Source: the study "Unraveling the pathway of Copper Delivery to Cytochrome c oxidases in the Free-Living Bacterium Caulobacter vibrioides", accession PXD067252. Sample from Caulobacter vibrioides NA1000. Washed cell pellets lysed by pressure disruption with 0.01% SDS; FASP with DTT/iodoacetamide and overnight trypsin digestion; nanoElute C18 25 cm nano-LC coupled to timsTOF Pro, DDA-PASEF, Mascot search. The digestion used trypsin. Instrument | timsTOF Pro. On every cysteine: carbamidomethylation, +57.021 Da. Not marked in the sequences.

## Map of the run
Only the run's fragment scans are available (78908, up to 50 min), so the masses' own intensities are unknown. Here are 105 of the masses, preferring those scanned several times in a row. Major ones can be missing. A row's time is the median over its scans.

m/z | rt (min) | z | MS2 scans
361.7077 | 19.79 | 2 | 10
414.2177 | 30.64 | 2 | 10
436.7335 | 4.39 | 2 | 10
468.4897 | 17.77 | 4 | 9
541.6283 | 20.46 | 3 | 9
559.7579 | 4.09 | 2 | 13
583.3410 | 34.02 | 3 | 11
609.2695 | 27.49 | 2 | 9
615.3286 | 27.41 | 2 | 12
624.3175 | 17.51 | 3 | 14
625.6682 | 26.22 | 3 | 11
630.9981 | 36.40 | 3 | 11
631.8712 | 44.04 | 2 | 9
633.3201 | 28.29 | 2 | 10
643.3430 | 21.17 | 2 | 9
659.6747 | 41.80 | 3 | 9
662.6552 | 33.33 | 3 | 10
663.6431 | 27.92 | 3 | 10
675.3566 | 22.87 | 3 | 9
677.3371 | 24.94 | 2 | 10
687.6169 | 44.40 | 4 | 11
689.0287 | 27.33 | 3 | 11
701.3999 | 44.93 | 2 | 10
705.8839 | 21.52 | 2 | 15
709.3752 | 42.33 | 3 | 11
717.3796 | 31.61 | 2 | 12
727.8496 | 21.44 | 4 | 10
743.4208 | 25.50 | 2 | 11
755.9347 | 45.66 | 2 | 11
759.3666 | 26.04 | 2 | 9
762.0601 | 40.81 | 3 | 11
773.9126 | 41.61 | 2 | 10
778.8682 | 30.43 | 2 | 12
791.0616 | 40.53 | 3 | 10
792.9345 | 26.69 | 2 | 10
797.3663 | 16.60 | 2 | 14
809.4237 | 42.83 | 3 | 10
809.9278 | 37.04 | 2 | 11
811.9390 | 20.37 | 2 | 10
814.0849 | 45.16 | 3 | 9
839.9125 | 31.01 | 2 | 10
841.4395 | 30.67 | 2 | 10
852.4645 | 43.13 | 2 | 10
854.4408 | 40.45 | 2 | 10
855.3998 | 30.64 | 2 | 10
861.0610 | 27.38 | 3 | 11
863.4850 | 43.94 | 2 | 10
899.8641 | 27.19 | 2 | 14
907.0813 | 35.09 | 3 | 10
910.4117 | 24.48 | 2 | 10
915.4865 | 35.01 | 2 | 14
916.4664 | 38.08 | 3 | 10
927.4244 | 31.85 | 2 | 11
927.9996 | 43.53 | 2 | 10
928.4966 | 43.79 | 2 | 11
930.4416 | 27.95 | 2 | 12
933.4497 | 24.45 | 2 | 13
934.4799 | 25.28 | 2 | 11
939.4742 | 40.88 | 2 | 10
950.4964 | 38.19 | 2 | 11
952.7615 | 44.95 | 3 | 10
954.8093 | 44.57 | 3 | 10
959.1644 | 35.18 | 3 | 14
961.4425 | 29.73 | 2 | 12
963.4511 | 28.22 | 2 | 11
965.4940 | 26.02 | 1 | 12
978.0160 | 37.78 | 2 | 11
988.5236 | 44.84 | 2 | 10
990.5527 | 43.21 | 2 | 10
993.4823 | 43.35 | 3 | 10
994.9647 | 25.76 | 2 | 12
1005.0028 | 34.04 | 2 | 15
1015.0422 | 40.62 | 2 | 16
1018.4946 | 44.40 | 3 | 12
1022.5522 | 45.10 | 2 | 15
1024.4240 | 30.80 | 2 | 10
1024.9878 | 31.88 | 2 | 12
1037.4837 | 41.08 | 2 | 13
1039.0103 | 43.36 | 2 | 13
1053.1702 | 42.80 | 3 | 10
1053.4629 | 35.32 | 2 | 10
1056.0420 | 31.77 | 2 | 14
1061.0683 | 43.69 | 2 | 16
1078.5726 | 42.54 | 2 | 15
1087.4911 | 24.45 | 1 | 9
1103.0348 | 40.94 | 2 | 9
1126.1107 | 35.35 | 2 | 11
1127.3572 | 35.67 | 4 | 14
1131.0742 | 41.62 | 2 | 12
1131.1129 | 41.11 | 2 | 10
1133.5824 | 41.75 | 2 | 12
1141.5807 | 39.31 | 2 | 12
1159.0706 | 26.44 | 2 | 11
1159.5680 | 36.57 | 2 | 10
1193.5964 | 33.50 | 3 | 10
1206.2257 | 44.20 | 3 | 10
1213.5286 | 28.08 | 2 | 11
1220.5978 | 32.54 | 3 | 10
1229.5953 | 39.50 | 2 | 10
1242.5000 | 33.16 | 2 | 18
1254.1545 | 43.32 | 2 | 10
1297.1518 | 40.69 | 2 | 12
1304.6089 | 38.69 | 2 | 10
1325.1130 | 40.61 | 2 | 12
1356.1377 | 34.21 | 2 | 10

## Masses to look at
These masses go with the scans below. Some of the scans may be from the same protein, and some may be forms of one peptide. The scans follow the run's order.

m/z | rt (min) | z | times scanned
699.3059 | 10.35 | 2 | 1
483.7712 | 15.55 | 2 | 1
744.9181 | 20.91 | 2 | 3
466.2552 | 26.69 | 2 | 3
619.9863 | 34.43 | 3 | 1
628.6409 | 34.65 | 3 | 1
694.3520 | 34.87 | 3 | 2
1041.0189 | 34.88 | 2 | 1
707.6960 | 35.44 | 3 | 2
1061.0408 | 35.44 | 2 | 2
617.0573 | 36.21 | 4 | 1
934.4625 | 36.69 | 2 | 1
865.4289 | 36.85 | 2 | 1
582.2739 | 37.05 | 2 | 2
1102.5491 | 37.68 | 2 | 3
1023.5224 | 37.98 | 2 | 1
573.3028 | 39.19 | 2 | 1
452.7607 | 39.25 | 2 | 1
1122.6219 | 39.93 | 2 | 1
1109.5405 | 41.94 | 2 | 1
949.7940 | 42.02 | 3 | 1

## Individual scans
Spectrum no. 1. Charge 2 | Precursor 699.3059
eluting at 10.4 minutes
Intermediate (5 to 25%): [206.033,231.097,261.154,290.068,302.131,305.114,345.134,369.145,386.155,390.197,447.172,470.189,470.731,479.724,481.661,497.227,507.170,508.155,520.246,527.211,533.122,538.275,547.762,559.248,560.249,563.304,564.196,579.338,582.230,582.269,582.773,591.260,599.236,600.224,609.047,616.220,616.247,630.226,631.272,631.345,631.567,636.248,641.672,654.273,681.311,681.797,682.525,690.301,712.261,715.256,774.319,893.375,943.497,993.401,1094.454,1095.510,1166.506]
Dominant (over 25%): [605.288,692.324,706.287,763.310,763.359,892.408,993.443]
Match: SESTTEASSQENK
Confidence: near certain, 99%
Alternative assignments: n/a
From: Flagellar M-ring protein (fliF, Q04954)
Peak identities: 231.10 (int TE) | 261.15 (y2) | 302.13 (int TEA) | 390.20 (y3) | 497.23 (y9^2+) | 547.76 (y10^2+) | 582.27 (y11-18^2+) | 582.77 (y11-18^2+ iso1) | 591.26 (y11^2+) | 605.29 (y5) | 690.30 (p-18^2+) | 692.32 (y6) | 706.29 (b7) | 763.36 (y7) | 892.41 (y8) | 993.44 (y9)

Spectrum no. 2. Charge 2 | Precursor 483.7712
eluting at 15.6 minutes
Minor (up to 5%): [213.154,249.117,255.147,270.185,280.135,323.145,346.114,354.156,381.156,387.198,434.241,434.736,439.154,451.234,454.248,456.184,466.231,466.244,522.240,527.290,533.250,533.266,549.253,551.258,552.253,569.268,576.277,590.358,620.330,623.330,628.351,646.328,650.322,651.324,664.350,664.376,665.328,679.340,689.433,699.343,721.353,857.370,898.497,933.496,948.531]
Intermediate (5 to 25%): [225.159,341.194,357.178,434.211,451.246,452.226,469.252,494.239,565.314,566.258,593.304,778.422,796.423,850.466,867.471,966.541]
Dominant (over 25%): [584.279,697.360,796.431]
Match: VAVIDQHGK
Confidence: near certain, 99%
Alternative assignments: n/a
From: Flagellar M-ring protein (fliF, Q04954)
Peak identities: 270.19 (b3) | 323.15 (int QHG) | 341.19 (y3) | 357.18 (int IDQ) | 434.24 (y8^2+) | 452.23 (y4-17) | 469.25 (y4) | 494.24 (int IDQH) | 584.28 (y5) | 697.36 (y6) | 778.42 (y7-18) | 796.43 (y7) | 867.47 (y8) | 966.54 (p)

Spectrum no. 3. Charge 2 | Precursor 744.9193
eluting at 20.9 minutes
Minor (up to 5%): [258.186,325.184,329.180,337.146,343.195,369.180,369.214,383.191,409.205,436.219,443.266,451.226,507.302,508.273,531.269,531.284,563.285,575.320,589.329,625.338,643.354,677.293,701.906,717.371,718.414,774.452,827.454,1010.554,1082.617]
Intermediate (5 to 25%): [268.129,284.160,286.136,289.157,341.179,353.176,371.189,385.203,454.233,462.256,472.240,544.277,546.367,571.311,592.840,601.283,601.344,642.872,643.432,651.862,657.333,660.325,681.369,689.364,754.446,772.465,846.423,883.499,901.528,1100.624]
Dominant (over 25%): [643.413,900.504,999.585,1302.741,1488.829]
Match: SVTTTVQEPGTIKK
Confidence: near certain, 99%
Alternative assignments: n/a
From: Flagellar M-ring protein (fliF, Q04954)
Peak identities: 258.19 (y2-17) | 329.18 (int TVQ) | 369.21 (int PGTI) | 371.19 (b4-18) | 454.23 (int VQEP) | 472.24 (b5-18) | 546.37 (y5) | 571.31 (b6-18) | 589.33 (b6) | 592.84 (y11-17^2+) | 601.34 (y11^2+) | 642.87 (y12-18^2+) | 643.35 (y12-17^2+) | 643.41 (y6) | 651.86 (y12^2+) | 717.37 (b7) | 754.45 (y7-18) | 772.47 (y7) | 846.42 (b8) | 883.50 (y8-17) | 900.50 (y8) | 999.59 (y9) | 1082.62 (y10-18) | 1100.62 (y10) | 1302.74 (y12) | 1488.83 (p)

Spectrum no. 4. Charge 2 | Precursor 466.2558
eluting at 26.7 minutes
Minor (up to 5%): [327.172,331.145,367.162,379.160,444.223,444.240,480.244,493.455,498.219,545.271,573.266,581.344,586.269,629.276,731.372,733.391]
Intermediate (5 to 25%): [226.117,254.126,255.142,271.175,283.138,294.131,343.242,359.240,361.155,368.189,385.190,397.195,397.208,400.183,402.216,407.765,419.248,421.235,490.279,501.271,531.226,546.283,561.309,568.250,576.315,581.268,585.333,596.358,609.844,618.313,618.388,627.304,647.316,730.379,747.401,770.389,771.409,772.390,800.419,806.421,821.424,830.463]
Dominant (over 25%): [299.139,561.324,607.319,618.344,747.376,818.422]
Match: LAEGAAMLR
Confidence: near certain, 99%
Alternative assignments: n/a
From: Type-4 uracil-DNA glycosylase (CCNA_01394, A0A0H3C7U1)
Peak identities: 271.18 (y2-17) | 331.15 (int GAAM) | 402.22 (y3-17) | 419.25 (y3) | 490.28 (y4) | 561.32 (y5) | 618.34 (y6) | 747.38 (y7) | 800.42 (y8-18) | 818.42 (y8)

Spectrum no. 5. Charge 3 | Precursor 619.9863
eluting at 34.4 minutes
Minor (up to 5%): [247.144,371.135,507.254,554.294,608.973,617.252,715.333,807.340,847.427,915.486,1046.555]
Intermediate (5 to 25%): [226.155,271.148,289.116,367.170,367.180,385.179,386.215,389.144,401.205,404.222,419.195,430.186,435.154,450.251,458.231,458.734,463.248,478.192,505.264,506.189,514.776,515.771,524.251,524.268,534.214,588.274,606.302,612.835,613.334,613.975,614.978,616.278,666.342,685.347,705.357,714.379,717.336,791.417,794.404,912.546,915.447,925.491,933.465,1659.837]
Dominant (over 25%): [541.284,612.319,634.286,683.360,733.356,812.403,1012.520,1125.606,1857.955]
Match: KADDGFVLSLEAAHSAAR
Confidence: near certain, 99%
Alternative assignments: n/a
From: L-aspartate oxidase (nadB, Q9A4C3)
Peak identities: 247.14 (int FV) | 271.15 (y5^2+) | 367.17 (int AAHS) | 367.18 (b7^2+) | 386.22 (y4-18) | 401.21 (int SLEA) | 404.22 (y4) | 419.20 (int DGFV) | 435.15 (int DDGF) | 458.23 (b9-18^2+) | 458.73 (b9-18^2+ iso1) | 463.25 (y9^2+) | 514.78 (b10-18^2+) | 524.25 (y5-17) | 541.28 (y5) | 554.29 (y11-18^2+) | 612.32 (y6) | 612.84 (y12^2+) | 613.33 (y12^2+ iso1) | 613.98 (p-18^3+) | 616.28 (b6-18) | 617.25 (b6-17) | 634.29 (b6) | 666.34 (y7-17) | 683.36 (y7) | 705.36 (a7) | 715.33 (b7-18) | 733.36 (b7) | 794.40 (y8-18) | 812.40 (y8) | 915.45 (b9-18) | 925.49 (y9) | 933.47 (b9) | 1012.52 (y10) | 1046.56 (b10) | 1125.61 (y11) | 1857.96 (p)

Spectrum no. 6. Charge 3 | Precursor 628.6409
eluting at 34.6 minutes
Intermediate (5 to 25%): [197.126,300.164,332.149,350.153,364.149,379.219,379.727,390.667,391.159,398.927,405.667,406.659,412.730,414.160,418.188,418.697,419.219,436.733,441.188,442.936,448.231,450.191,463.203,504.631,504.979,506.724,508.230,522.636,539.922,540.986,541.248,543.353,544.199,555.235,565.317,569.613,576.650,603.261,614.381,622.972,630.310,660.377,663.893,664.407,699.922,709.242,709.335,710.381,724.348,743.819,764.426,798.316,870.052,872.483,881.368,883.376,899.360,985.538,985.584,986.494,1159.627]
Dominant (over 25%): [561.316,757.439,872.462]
Match: GGHGSM[Oxidation]PSATIDPVLMAAR
Confidence: very likely, 90%
Alternative assignments: n/a
From: N-acyl-L-amino acid amidohydrolase (CCNA_02900, A0A0H3CBR1)
Peak identities: 197.13 (int PV) | 300.16 (y3-17) | 364.15 (b8^2+) | 379.22 (y7^2+) | 436.73 (y8^2+) | 441.19 (b10-18^2+) | 448.23 (y4) | 450.19 (b10^2+) | 506.72 (b11^2+) | 555.24 (b12-18^2+) | 561.32 (y5) | 622.97 (p-17^3+) | 660.38 (y6) | 757.44 (y7) | 798.32 (b9) | 872.46 (y8) | 881.37 (b10-18) | 899.36 (b10) | 985.54 (y9)

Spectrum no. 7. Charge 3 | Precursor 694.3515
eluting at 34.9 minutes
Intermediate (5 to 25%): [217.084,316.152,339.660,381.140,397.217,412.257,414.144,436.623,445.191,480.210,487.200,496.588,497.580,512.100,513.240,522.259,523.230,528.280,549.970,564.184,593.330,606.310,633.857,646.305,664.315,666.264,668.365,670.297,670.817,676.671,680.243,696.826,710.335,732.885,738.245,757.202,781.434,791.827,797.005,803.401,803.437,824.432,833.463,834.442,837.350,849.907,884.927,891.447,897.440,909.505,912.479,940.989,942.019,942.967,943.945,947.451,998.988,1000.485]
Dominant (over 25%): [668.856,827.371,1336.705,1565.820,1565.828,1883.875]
Match: EASEVTQALDQAGIKYETK
Confidence: very likely, 90%
Alternative assignments: n/a
From: Flagellar M-ring protein (fliF, Q04954)
Peak identities: 316.15 (int SEV) | 522.26 (y4-18) | 523.23 (y4-17) | 668.37 (y5) | 668.86 (y12^2+) | 732.89 (y13^2+) | 781.43 (y6) | 824.43 (y15-17^2+) | 909.51 (y8) | 940.99 (y17^2+) | 1336.71 (y12) | 1565.82 (y14)

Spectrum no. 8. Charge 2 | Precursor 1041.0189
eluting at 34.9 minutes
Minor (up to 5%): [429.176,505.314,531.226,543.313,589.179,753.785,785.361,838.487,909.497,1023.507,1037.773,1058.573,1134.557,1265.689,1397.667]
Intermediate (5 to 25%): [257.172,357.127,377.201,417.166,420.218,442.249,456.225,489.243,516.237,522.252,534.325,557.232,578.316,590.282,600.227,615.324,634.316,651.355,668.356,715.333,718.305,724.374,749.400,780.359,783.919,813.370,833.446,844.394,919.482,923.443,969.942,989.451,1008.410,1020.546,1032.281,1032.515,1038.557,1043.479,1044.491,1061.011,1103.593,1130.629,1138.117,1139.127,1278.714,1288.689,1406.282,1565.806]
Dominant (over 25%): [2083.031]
The same neutral mass as scan 7, at another charge and at about the same time. Shared peaks include that scan's y5, y8 and y14.
Match: EASEVTQALDQAGIKYETK
Confidence: very likely, 90%
Alternative assignments: n/a
From: Flagellar M-ring protein (fliF, Q04954)
Peak identities: 377.20 (y3) | 417.17 (b4) | 516.24 (b5) | 522.25 (y4-18) | 668.36 (y5) | 724.37 (y13-17^2+) | 909.50 (y8) | 1020.55 (y9-17) | 1032.52 (p-17^2+) | 1044.49 (b10) | 1134.56 (y10-18) | 1265.69 (y11) | 1565.81 (y14)

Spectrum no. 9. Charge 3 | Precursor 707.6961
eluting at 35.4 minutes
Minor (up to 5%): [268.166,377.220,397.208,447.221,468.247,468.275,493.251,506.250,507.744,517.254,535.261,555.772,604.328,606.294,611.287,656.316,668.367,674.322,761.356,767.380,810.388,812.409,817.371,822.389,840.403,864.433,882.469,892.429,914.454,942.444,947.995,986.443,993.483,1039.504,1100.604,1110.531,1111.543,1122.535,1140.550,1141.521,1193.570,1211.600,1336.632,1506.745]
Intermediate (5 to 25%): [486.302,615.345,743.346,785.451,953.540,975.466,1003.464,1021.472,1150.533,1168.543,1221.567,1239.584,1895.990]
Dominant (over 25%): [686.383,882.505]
Match: EPPVNHSPYFAPVAEPTIR
Confidence: near certain, 99%
Alternative assignments: n/a
From: N-acyl-L-amino acid amidohydrolase (CCNA_02900, A0A0H3CBR1)
Peak identities: 268.17 (int APV) | 397.21 (int PVAE) | 468.28 (y9-18^2+) | 486.30 (y4) | 535.26 (int PVNHS) | 611.29 (b11-18^2+) | 615.35 (y5) | 656.32 (b6-18) | 668.37 (y6-18) | 674.32 (b6) | 686.38 (y6) | 743.35 (b7-18) | 761.36 (b7) | 785.45 (y7) | 840.40 (b8-18) | 882.51 (y8) | 948.00 (y17^2+) | 953.54 (y9) | 993.48 (a9) | 1003.46 (b9-18) | 1021.47 (b9) | 1100.60 (y10) | 1140.55 (a10) | 1150.53 (b10-18) | 1168.54 (b10) | 1221.57 (b11-18) | 1239.58 (b11) | 1336.63 (b12) | 1506.75 (b14)

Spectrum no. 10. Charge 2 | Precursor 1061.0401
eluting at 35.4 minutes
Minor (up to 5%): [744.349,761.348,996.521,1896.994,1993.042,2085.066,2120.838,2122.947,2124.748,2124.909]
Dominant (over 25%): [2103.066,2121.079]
Match: EPPVNHSPYFAPVAEPTIR
Confidence: toss-up, 60%
Alternative assignments: something else (toss-up, 40%)
From: N-acyl-L-amino acid amidohydrolase (CCNA_02900, A0A0H3CBR1), if the peptide is right
Peak identities: 761.35 (b7) | 996.52 (y18^2+) | 2121.08 (p)

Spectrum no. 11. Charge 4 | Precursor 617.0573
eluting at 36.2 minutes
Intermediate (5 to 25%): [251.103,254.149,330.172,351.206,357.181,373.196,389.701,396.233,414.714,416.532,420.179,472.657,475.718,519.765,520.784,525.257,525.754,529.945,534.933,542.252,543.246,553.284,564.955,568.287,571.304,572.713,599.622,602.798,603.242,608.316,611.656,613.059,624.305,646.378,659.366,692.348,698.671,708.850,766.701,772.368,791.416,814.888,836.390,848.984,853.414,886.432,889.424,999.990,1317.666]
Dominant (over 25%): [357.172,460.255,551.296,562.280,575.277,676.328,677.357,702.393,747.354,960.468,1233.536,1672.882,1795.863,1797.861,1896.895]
Match: QMIPVTPAVHYHMGGVATDLDGR
Confidence: very likely, 90%
Alternative assignments: n/a
From: L-aspartate oxidase (nadB, Q9A4C3)
Peak identities: 373.20 (b3) | 414.71 (y8-18^2+) | 460.26 (y4) | 551.30 (b5-18) | 568.29 (int PAVHY) | 575.28 (y5) | 676.33 (y6) | 747.35 (y7) | 886.43 (y9-17) | 889.42 (y17-18^2+) | 960.47 (y10) | 1795.86 (y17) | 1896.90 (y18)

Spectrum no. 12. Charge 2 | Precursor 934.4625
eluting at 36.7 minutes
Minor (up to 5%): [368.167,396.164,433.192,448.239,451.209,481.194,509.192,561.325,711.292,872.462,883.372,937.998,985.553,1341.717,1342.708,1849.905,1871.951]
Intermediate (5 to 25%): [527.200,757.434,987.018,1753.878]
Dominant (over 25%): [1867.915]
Against scan 6, the neutral mass is about 15.99 Da lighter. Shared peaks include that scan's y4, y5, y7, y8 and y9. Shifted by that mass: that scan's b10 to 883.37.
Match: GGHGSMPSATIDPVLMAAR
Confidence: near certain, 99%
Alternative assignments: n/a
From: N-acyl-L-amino acid amidohydrolase (CCNA_02900, A0A0H3CBR1)
Peak identities: 368.17 (a5) | 396.16 (b5) | 433.19 (b10-18^2+) | 448.24 (y4) | 509.19 (b6-18) | 527.20 (b6) | 561.33 (y5) | 711.29 (b8) | 757.43 (y7) | 872.46 (y8) | 883.37 (b10) | 985.55 (y9) | 1341.72 (y13) | 1753.88 (y17) | 1867.92 (p)

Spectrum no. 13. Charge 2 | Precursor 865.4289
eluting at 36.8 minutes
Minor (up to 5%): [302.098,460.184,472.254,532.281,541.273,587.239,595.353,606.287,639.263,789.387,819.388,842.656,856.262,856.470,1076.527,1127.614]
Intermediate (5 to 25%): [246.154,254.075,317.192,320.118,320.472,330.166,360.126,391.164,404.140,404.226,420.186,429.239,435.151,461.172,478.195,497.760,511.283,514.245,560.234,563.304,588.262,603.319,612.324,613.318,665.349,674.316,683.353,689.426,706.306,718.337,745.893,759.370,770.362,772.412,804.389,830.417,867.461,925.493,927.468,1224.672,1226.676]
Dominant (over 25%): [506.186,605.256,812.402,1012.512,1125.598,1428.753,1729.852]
Against scan 5, this peptide measures about 128.09 Da lighter. Recurring here: scan 5's y4, y5, y6, y7, y8, y9, y10 and y11. Moved by the same mass: scan 5's b6 to 506.19 (b5 here), b7 to 605.26 (b6 here).
Match: ADDGFVLSLEAAHSAAR
Confidence: near certain, 99%
Alternative assignments: n/a
From: L-aspartate oxidase (nadB, Q9A4C3)
Peak identities: 246.15 (y2) | 302.10 (b3) | 317.19 (y3) | 330.17 (int SLE) | 404.23 (y4) | 435.15 (int DDGF) | 478.20 (a5) | 497.76 (y10-18^2+) | 506.19 (b5) | 541.27 (y5) | 563.30 (y11^2+) | 587.24 (b6-18) | 605.26 (b6) | 612.32 (y6) | 665.35 (y7-18) | 683.35 (y7) | 718.34 (b7) | 812.40 (y8) | 925.49 (y9) | 1012.51 (y10) | 1125.60 (y11) | 1224.67 (y12) | 1428.75 (y14) | 1729.85 (p)

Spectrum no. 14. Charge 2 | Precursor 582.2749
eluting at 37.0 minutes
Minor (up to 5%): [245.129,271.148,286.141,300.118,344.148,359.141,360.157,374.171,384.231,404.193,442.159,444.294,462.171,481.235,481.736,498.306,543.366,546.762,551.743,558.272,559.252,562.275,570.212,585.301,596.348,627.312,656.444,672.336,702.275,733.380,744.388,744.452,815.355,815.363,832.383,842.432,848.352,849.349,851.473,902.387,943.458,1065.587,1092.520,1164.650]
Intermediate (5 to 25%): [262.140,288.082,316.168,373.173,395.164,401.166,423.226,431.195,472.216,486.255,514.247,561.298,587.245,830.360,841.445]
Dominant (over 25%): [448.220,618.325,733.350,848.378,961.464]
Match: AMLDDGLWDK
Confidence: near certain, 99%
Alternative assignments: n/a
From: N-acyl-L-amino acid amidohydrolase (CCNA_02900, A0A0H3CBR1)
Peak identities: 262.14 (y2) | 286.14 (int DGL) | 288.08 (int DDG) | 316.17 (b3) | 344.15 (int LDD) | 360.16 (int MLD) | 401.17 (int LDDG) | 431.20 (b4) | 448.22 (y3) | 472.22 (int DGLW) | 481.24 (y8^2+) | 546.76 (y9^2+) | 561.30 (y4) | 618.33 (y5) | 733.35 (y6) | 830.36 (y7-18) | 848.38 (y7) | 943.46 (y8-18) | 961.46 (y8) | 1092.52 (y9)

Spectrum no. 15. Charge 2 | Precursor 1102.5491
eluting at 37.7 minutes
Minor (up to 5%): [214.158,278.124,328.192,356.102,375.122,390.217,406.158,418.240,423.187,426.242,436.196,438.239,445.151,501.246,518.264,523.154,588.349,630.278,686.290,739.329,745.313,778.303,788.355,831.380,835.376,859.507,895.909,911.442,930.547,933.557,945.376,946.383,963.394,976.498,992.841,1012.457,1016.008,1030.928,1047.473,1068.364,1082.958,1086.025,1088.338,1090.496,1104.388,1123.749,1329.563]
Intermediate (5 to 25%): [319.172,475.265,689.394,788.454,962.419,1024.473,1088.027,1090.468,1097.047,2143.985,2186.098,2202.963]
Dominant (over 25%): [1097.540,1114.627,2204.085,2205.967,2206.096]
Match: QLFEEDAEQPSAAVTIGVGSR
Confidence: near certain, 99%
Alternative assignments: n/a
From: Flagellar M-ring protein (fliF, Q04954)
Peak identities: 214.16 (a2) | 319.17 (y3) | 418.24 (y4) | 475.27 (y5) | 518.26 (b4) | 588.35 (y6) | 630.28 (b5-17) | 689.39 (y7) | 745.31 (b6-17) | 788.45 (y8) | 859.51 (y9) | 930.55 (y10) | 945.38 (b8-17) | 962.42 (b8) | 1090.47 (b9) | 1114.63 (y12) | 2204.09 (p)

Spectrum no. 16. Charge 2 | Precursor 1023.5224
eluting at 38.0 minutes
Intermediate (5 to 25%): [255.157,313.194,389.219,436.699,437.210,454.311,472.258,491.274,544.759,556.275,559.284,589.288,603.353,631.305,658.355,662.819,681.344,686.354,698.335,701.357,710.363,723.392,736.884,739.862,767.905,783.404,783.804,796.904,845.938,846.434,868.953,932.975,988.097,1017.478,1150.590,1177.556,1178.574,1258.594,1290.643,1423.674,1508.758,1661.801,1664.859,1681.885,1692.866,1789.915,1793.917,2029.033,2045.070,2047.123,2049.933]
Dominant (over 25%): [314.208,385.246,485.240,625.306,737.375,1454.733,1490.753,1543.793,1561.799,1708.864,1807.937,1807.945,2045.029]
Match: no peptide assigned

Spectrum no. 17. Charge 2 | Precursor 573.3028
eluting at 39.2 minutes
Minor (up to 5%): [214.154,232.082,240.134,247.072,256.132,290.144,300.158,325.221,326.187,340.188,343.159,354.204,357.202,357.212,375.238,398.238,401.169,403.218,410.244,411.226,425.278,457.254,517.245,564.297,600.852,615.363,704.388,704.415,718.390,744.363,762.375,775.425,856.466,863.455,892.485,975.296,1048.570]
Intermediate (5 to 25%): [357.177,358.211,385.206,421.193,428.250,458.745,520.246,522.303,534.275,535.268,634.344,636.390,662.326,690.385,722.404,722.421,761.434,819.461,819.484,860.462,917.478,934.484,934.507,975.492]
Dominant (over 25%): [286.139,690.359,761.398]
Match: DLAALGAPFDR
Confidence: very likely, 90%
Alternative assignments: n/a
From: L-aspartate oxidase (nadB, Q9A4C3)
Peak identities: 290.14 (y2) | 300.16 (b3) | 517.25 (y4-17) | 534.28 (y4) | 564.30 (p-18^2+) | 662.33 (y6) | 775.43 (y7) | 856.47 (b9) | 917.48 (y9)

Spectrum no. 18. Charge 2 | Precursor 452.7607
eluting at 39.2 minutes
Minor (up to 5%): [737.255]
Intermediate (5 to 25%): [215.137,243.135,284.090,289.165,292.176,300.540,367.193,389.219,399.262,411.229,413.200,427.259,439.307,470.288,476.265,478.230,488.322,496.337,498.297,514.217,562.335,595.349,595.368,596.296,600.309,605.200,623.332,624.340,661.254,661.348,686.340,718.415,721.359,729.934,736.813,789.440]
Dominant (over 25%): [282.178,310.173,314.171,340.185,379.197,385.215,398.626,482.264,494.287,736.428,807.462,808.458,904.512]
Match: PALEALYK
Confidence: near certain, 99%
Alternative assignments: n/a
From: N-acyl-L-amino acid amidohydrolase (CCNA_02900, A0A0H3CBR1)
Peak identities: 282.18 (b3) | 310.17 (y2) | 314.17 (int ALE) | 411.23 (b4) | 427.26 (int LEAL) | 482.26 (b5) | 595.35 (b6) | 623.33 (y5) | 718.42 (y6-18) | 736.43 (y6) | 789.44 (y7-18) | 807.46 (y7) | 904.51 (p)

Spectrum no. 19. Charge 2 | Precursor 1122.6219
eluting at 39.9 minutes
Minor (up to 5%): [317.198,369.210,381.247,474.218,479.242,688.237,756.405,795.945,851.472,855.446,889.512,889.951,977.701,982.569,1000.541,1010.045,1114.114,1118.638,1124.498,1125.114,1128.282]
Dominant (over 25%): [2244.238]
Match: LLGEIETLEAGHGQGPILVAAR
Confidence: toss-up, 60%
Alternative assignments: something else (toss-up, 40%)
From: L-aspartate oxidase (nadB, Q9A4C3), if the peptide is right
Peak identities: 317.20 (y3) | 756.41 (b7) | 851.47 (b8-18) | 1000.54 (y20-18^2+) | 1114.11 (p-17^2+) | 1118.64 (y11) | 2244.24 (p)

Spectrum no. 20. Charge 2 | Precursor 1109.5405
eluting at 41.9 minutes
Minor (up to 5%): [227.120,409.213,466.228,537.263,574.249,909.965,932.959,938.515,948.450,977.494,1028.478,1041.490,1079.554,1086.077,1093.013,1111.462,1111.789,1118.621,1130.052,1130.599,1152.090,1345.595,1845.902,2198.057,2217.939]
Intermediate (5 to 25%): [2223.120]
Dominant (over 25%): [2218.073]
Match: FPQPEDQGLEEQGLLAGFDK
Confidence: toss-up, 60%
Alternative assignments: something else (toss-up, 40%)
From: Flagellar M-ring protein (fliF, Q04954), if the peptide is right
Peak identities: 227.12 (b2-18) | 409.21 (y3) | 466.23 (y4) | 537.26 (y5) | 1845.90 (y17) | 2218.07 (p)

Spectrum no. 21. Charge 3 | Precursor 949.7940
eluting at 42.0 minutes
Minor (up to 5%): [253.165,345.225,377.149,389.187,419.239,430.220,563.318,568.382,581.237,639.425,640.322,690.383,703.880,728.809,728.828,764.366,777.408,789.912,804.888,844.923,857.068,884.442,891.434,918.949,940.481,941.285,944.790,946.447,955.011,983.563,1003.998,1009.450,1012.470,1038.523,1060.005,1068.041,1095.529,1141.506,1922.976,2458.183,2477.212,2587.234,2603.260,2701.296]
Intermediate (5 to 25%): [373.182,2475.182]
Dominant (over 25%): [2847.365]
Match: FPQPEDQGLEEQGLLAGFDKNDIMR
Confidence: very likely, 90%
Alternative assignments: n/a
From: Flagellar M-ring protein (fliF, Q04954)
Peak identities: 373.18 (b3) | 419.24 (y3) | 640.32 (y11^2+) | 844.92 (y15-18^2+) | 891.43 (y7) | 1012.47 (b9) | 1038.52 (y8) | 1095.53 (y9) | 1141.51 (b10) | 2458.18 (y22-17) | 2475.18 (y22) | 2603.26 (y23) | 2847.37 (p)

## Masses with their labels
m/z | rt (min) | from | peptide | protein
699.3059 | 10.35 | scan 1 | SESTTEASSQENK | fliF
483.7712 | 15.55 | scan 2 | VAVIDQHGK | fliF
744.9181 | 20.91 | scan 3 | SVTTTVQEPGTIKK | fliF
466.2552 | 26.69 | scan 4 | LAEGAAMLR | Type-4 uracil-DNA glycosylase (A0A0H3C7U1)
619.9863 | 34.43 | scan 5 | KADDGFVLSLEAAHSAAR | nadB
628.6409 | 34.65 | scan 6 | GGHGSM[Oxidation]PSATIDPVLMAAR | N-acyl-L-amino acid amidohydrolase (A0A0H3CBR1)
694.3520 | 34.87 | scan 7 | EASEVTQALDQAGIKYETK | fliF
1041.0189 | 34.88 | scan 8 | EASEVTQALDQAGIKYETK | fliF
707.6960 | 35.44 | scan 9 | EPPVNHSPYFAPVAEPTIR | N-acyl-L-amino acid amidohydrolase (A0A0H3CBR1)
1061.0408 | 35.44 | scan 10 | EPPVNHSPYFAPVAEPTIR (uncertain) | N-acyl-L-amino acid amidohydrolase (A0A0H3CBR1), if the peptide is right
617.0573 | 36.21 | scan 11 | QMIPVTPAVHYHMGGVATDLDGR | nadB
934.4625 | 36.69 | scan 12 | GGHGSMPSATIDPVLMAAR | N-acyl-L-amino acid amidohydrolase (A0A0H3CBR1)
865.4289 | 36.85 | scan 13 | ADDGFVLSLEAAHSAAR | nadB
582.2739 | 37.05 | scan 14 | AMLDDGLWDK | N-acyl-L-amino acid amidohydrolase (A0A0H3CBR1)
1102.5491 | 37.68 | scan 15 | QLFEEDAEQPSAAVTIGVGSR | fliF
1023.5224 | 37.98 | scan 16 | not assigned | -
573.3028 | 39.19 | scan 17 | DLAALGAPFDR | nadB
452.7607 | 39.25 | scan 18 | PALEALYK | N-acyl-L-amino acid amidohydrolase (A0A0H3CBR1)
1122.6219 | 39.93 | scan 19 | LLGEIETLEAGHGQGPILVAAR (uncertain) | nadB, if the peptide is right
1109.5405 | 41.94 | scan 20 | FPQPEDQGLEEQGLLAGFDK (uncertain) | fliF, if the peptide is right
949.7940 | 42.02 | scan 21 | FPQPEDQGLEEQGLLAGFDKNDIMR | fliF

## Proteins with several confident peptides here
- Scans 1, 2, 3, 7, 8, 15 and 21: 6 peptides of Flagellar M-ring protein (fliF, Q04954). These scans cover residues 35-53, 137-157, 183-191, 263-275, 318-331 and 390-414 of its 536 residues. Scan 20 may belong here too.
- Scans 5, 11, 13 and 17: 4 peptides of L-aspartate oxidase (nadB, Q9A4C3). These scans cover residues 99-127 and 332-354 of its 511 residues. Scan 19 may belong here too.
- Scans 6, 9, 12, 14 and 18: 4 peptides of N-acyl-L-amino acid amidohydrolase (CCNA_02900, A0A0H3CBR1). These scans cover residues 41-48, 180-189, 232-250 and 404-422 of its 437 residues. Scan 10 may belong here too.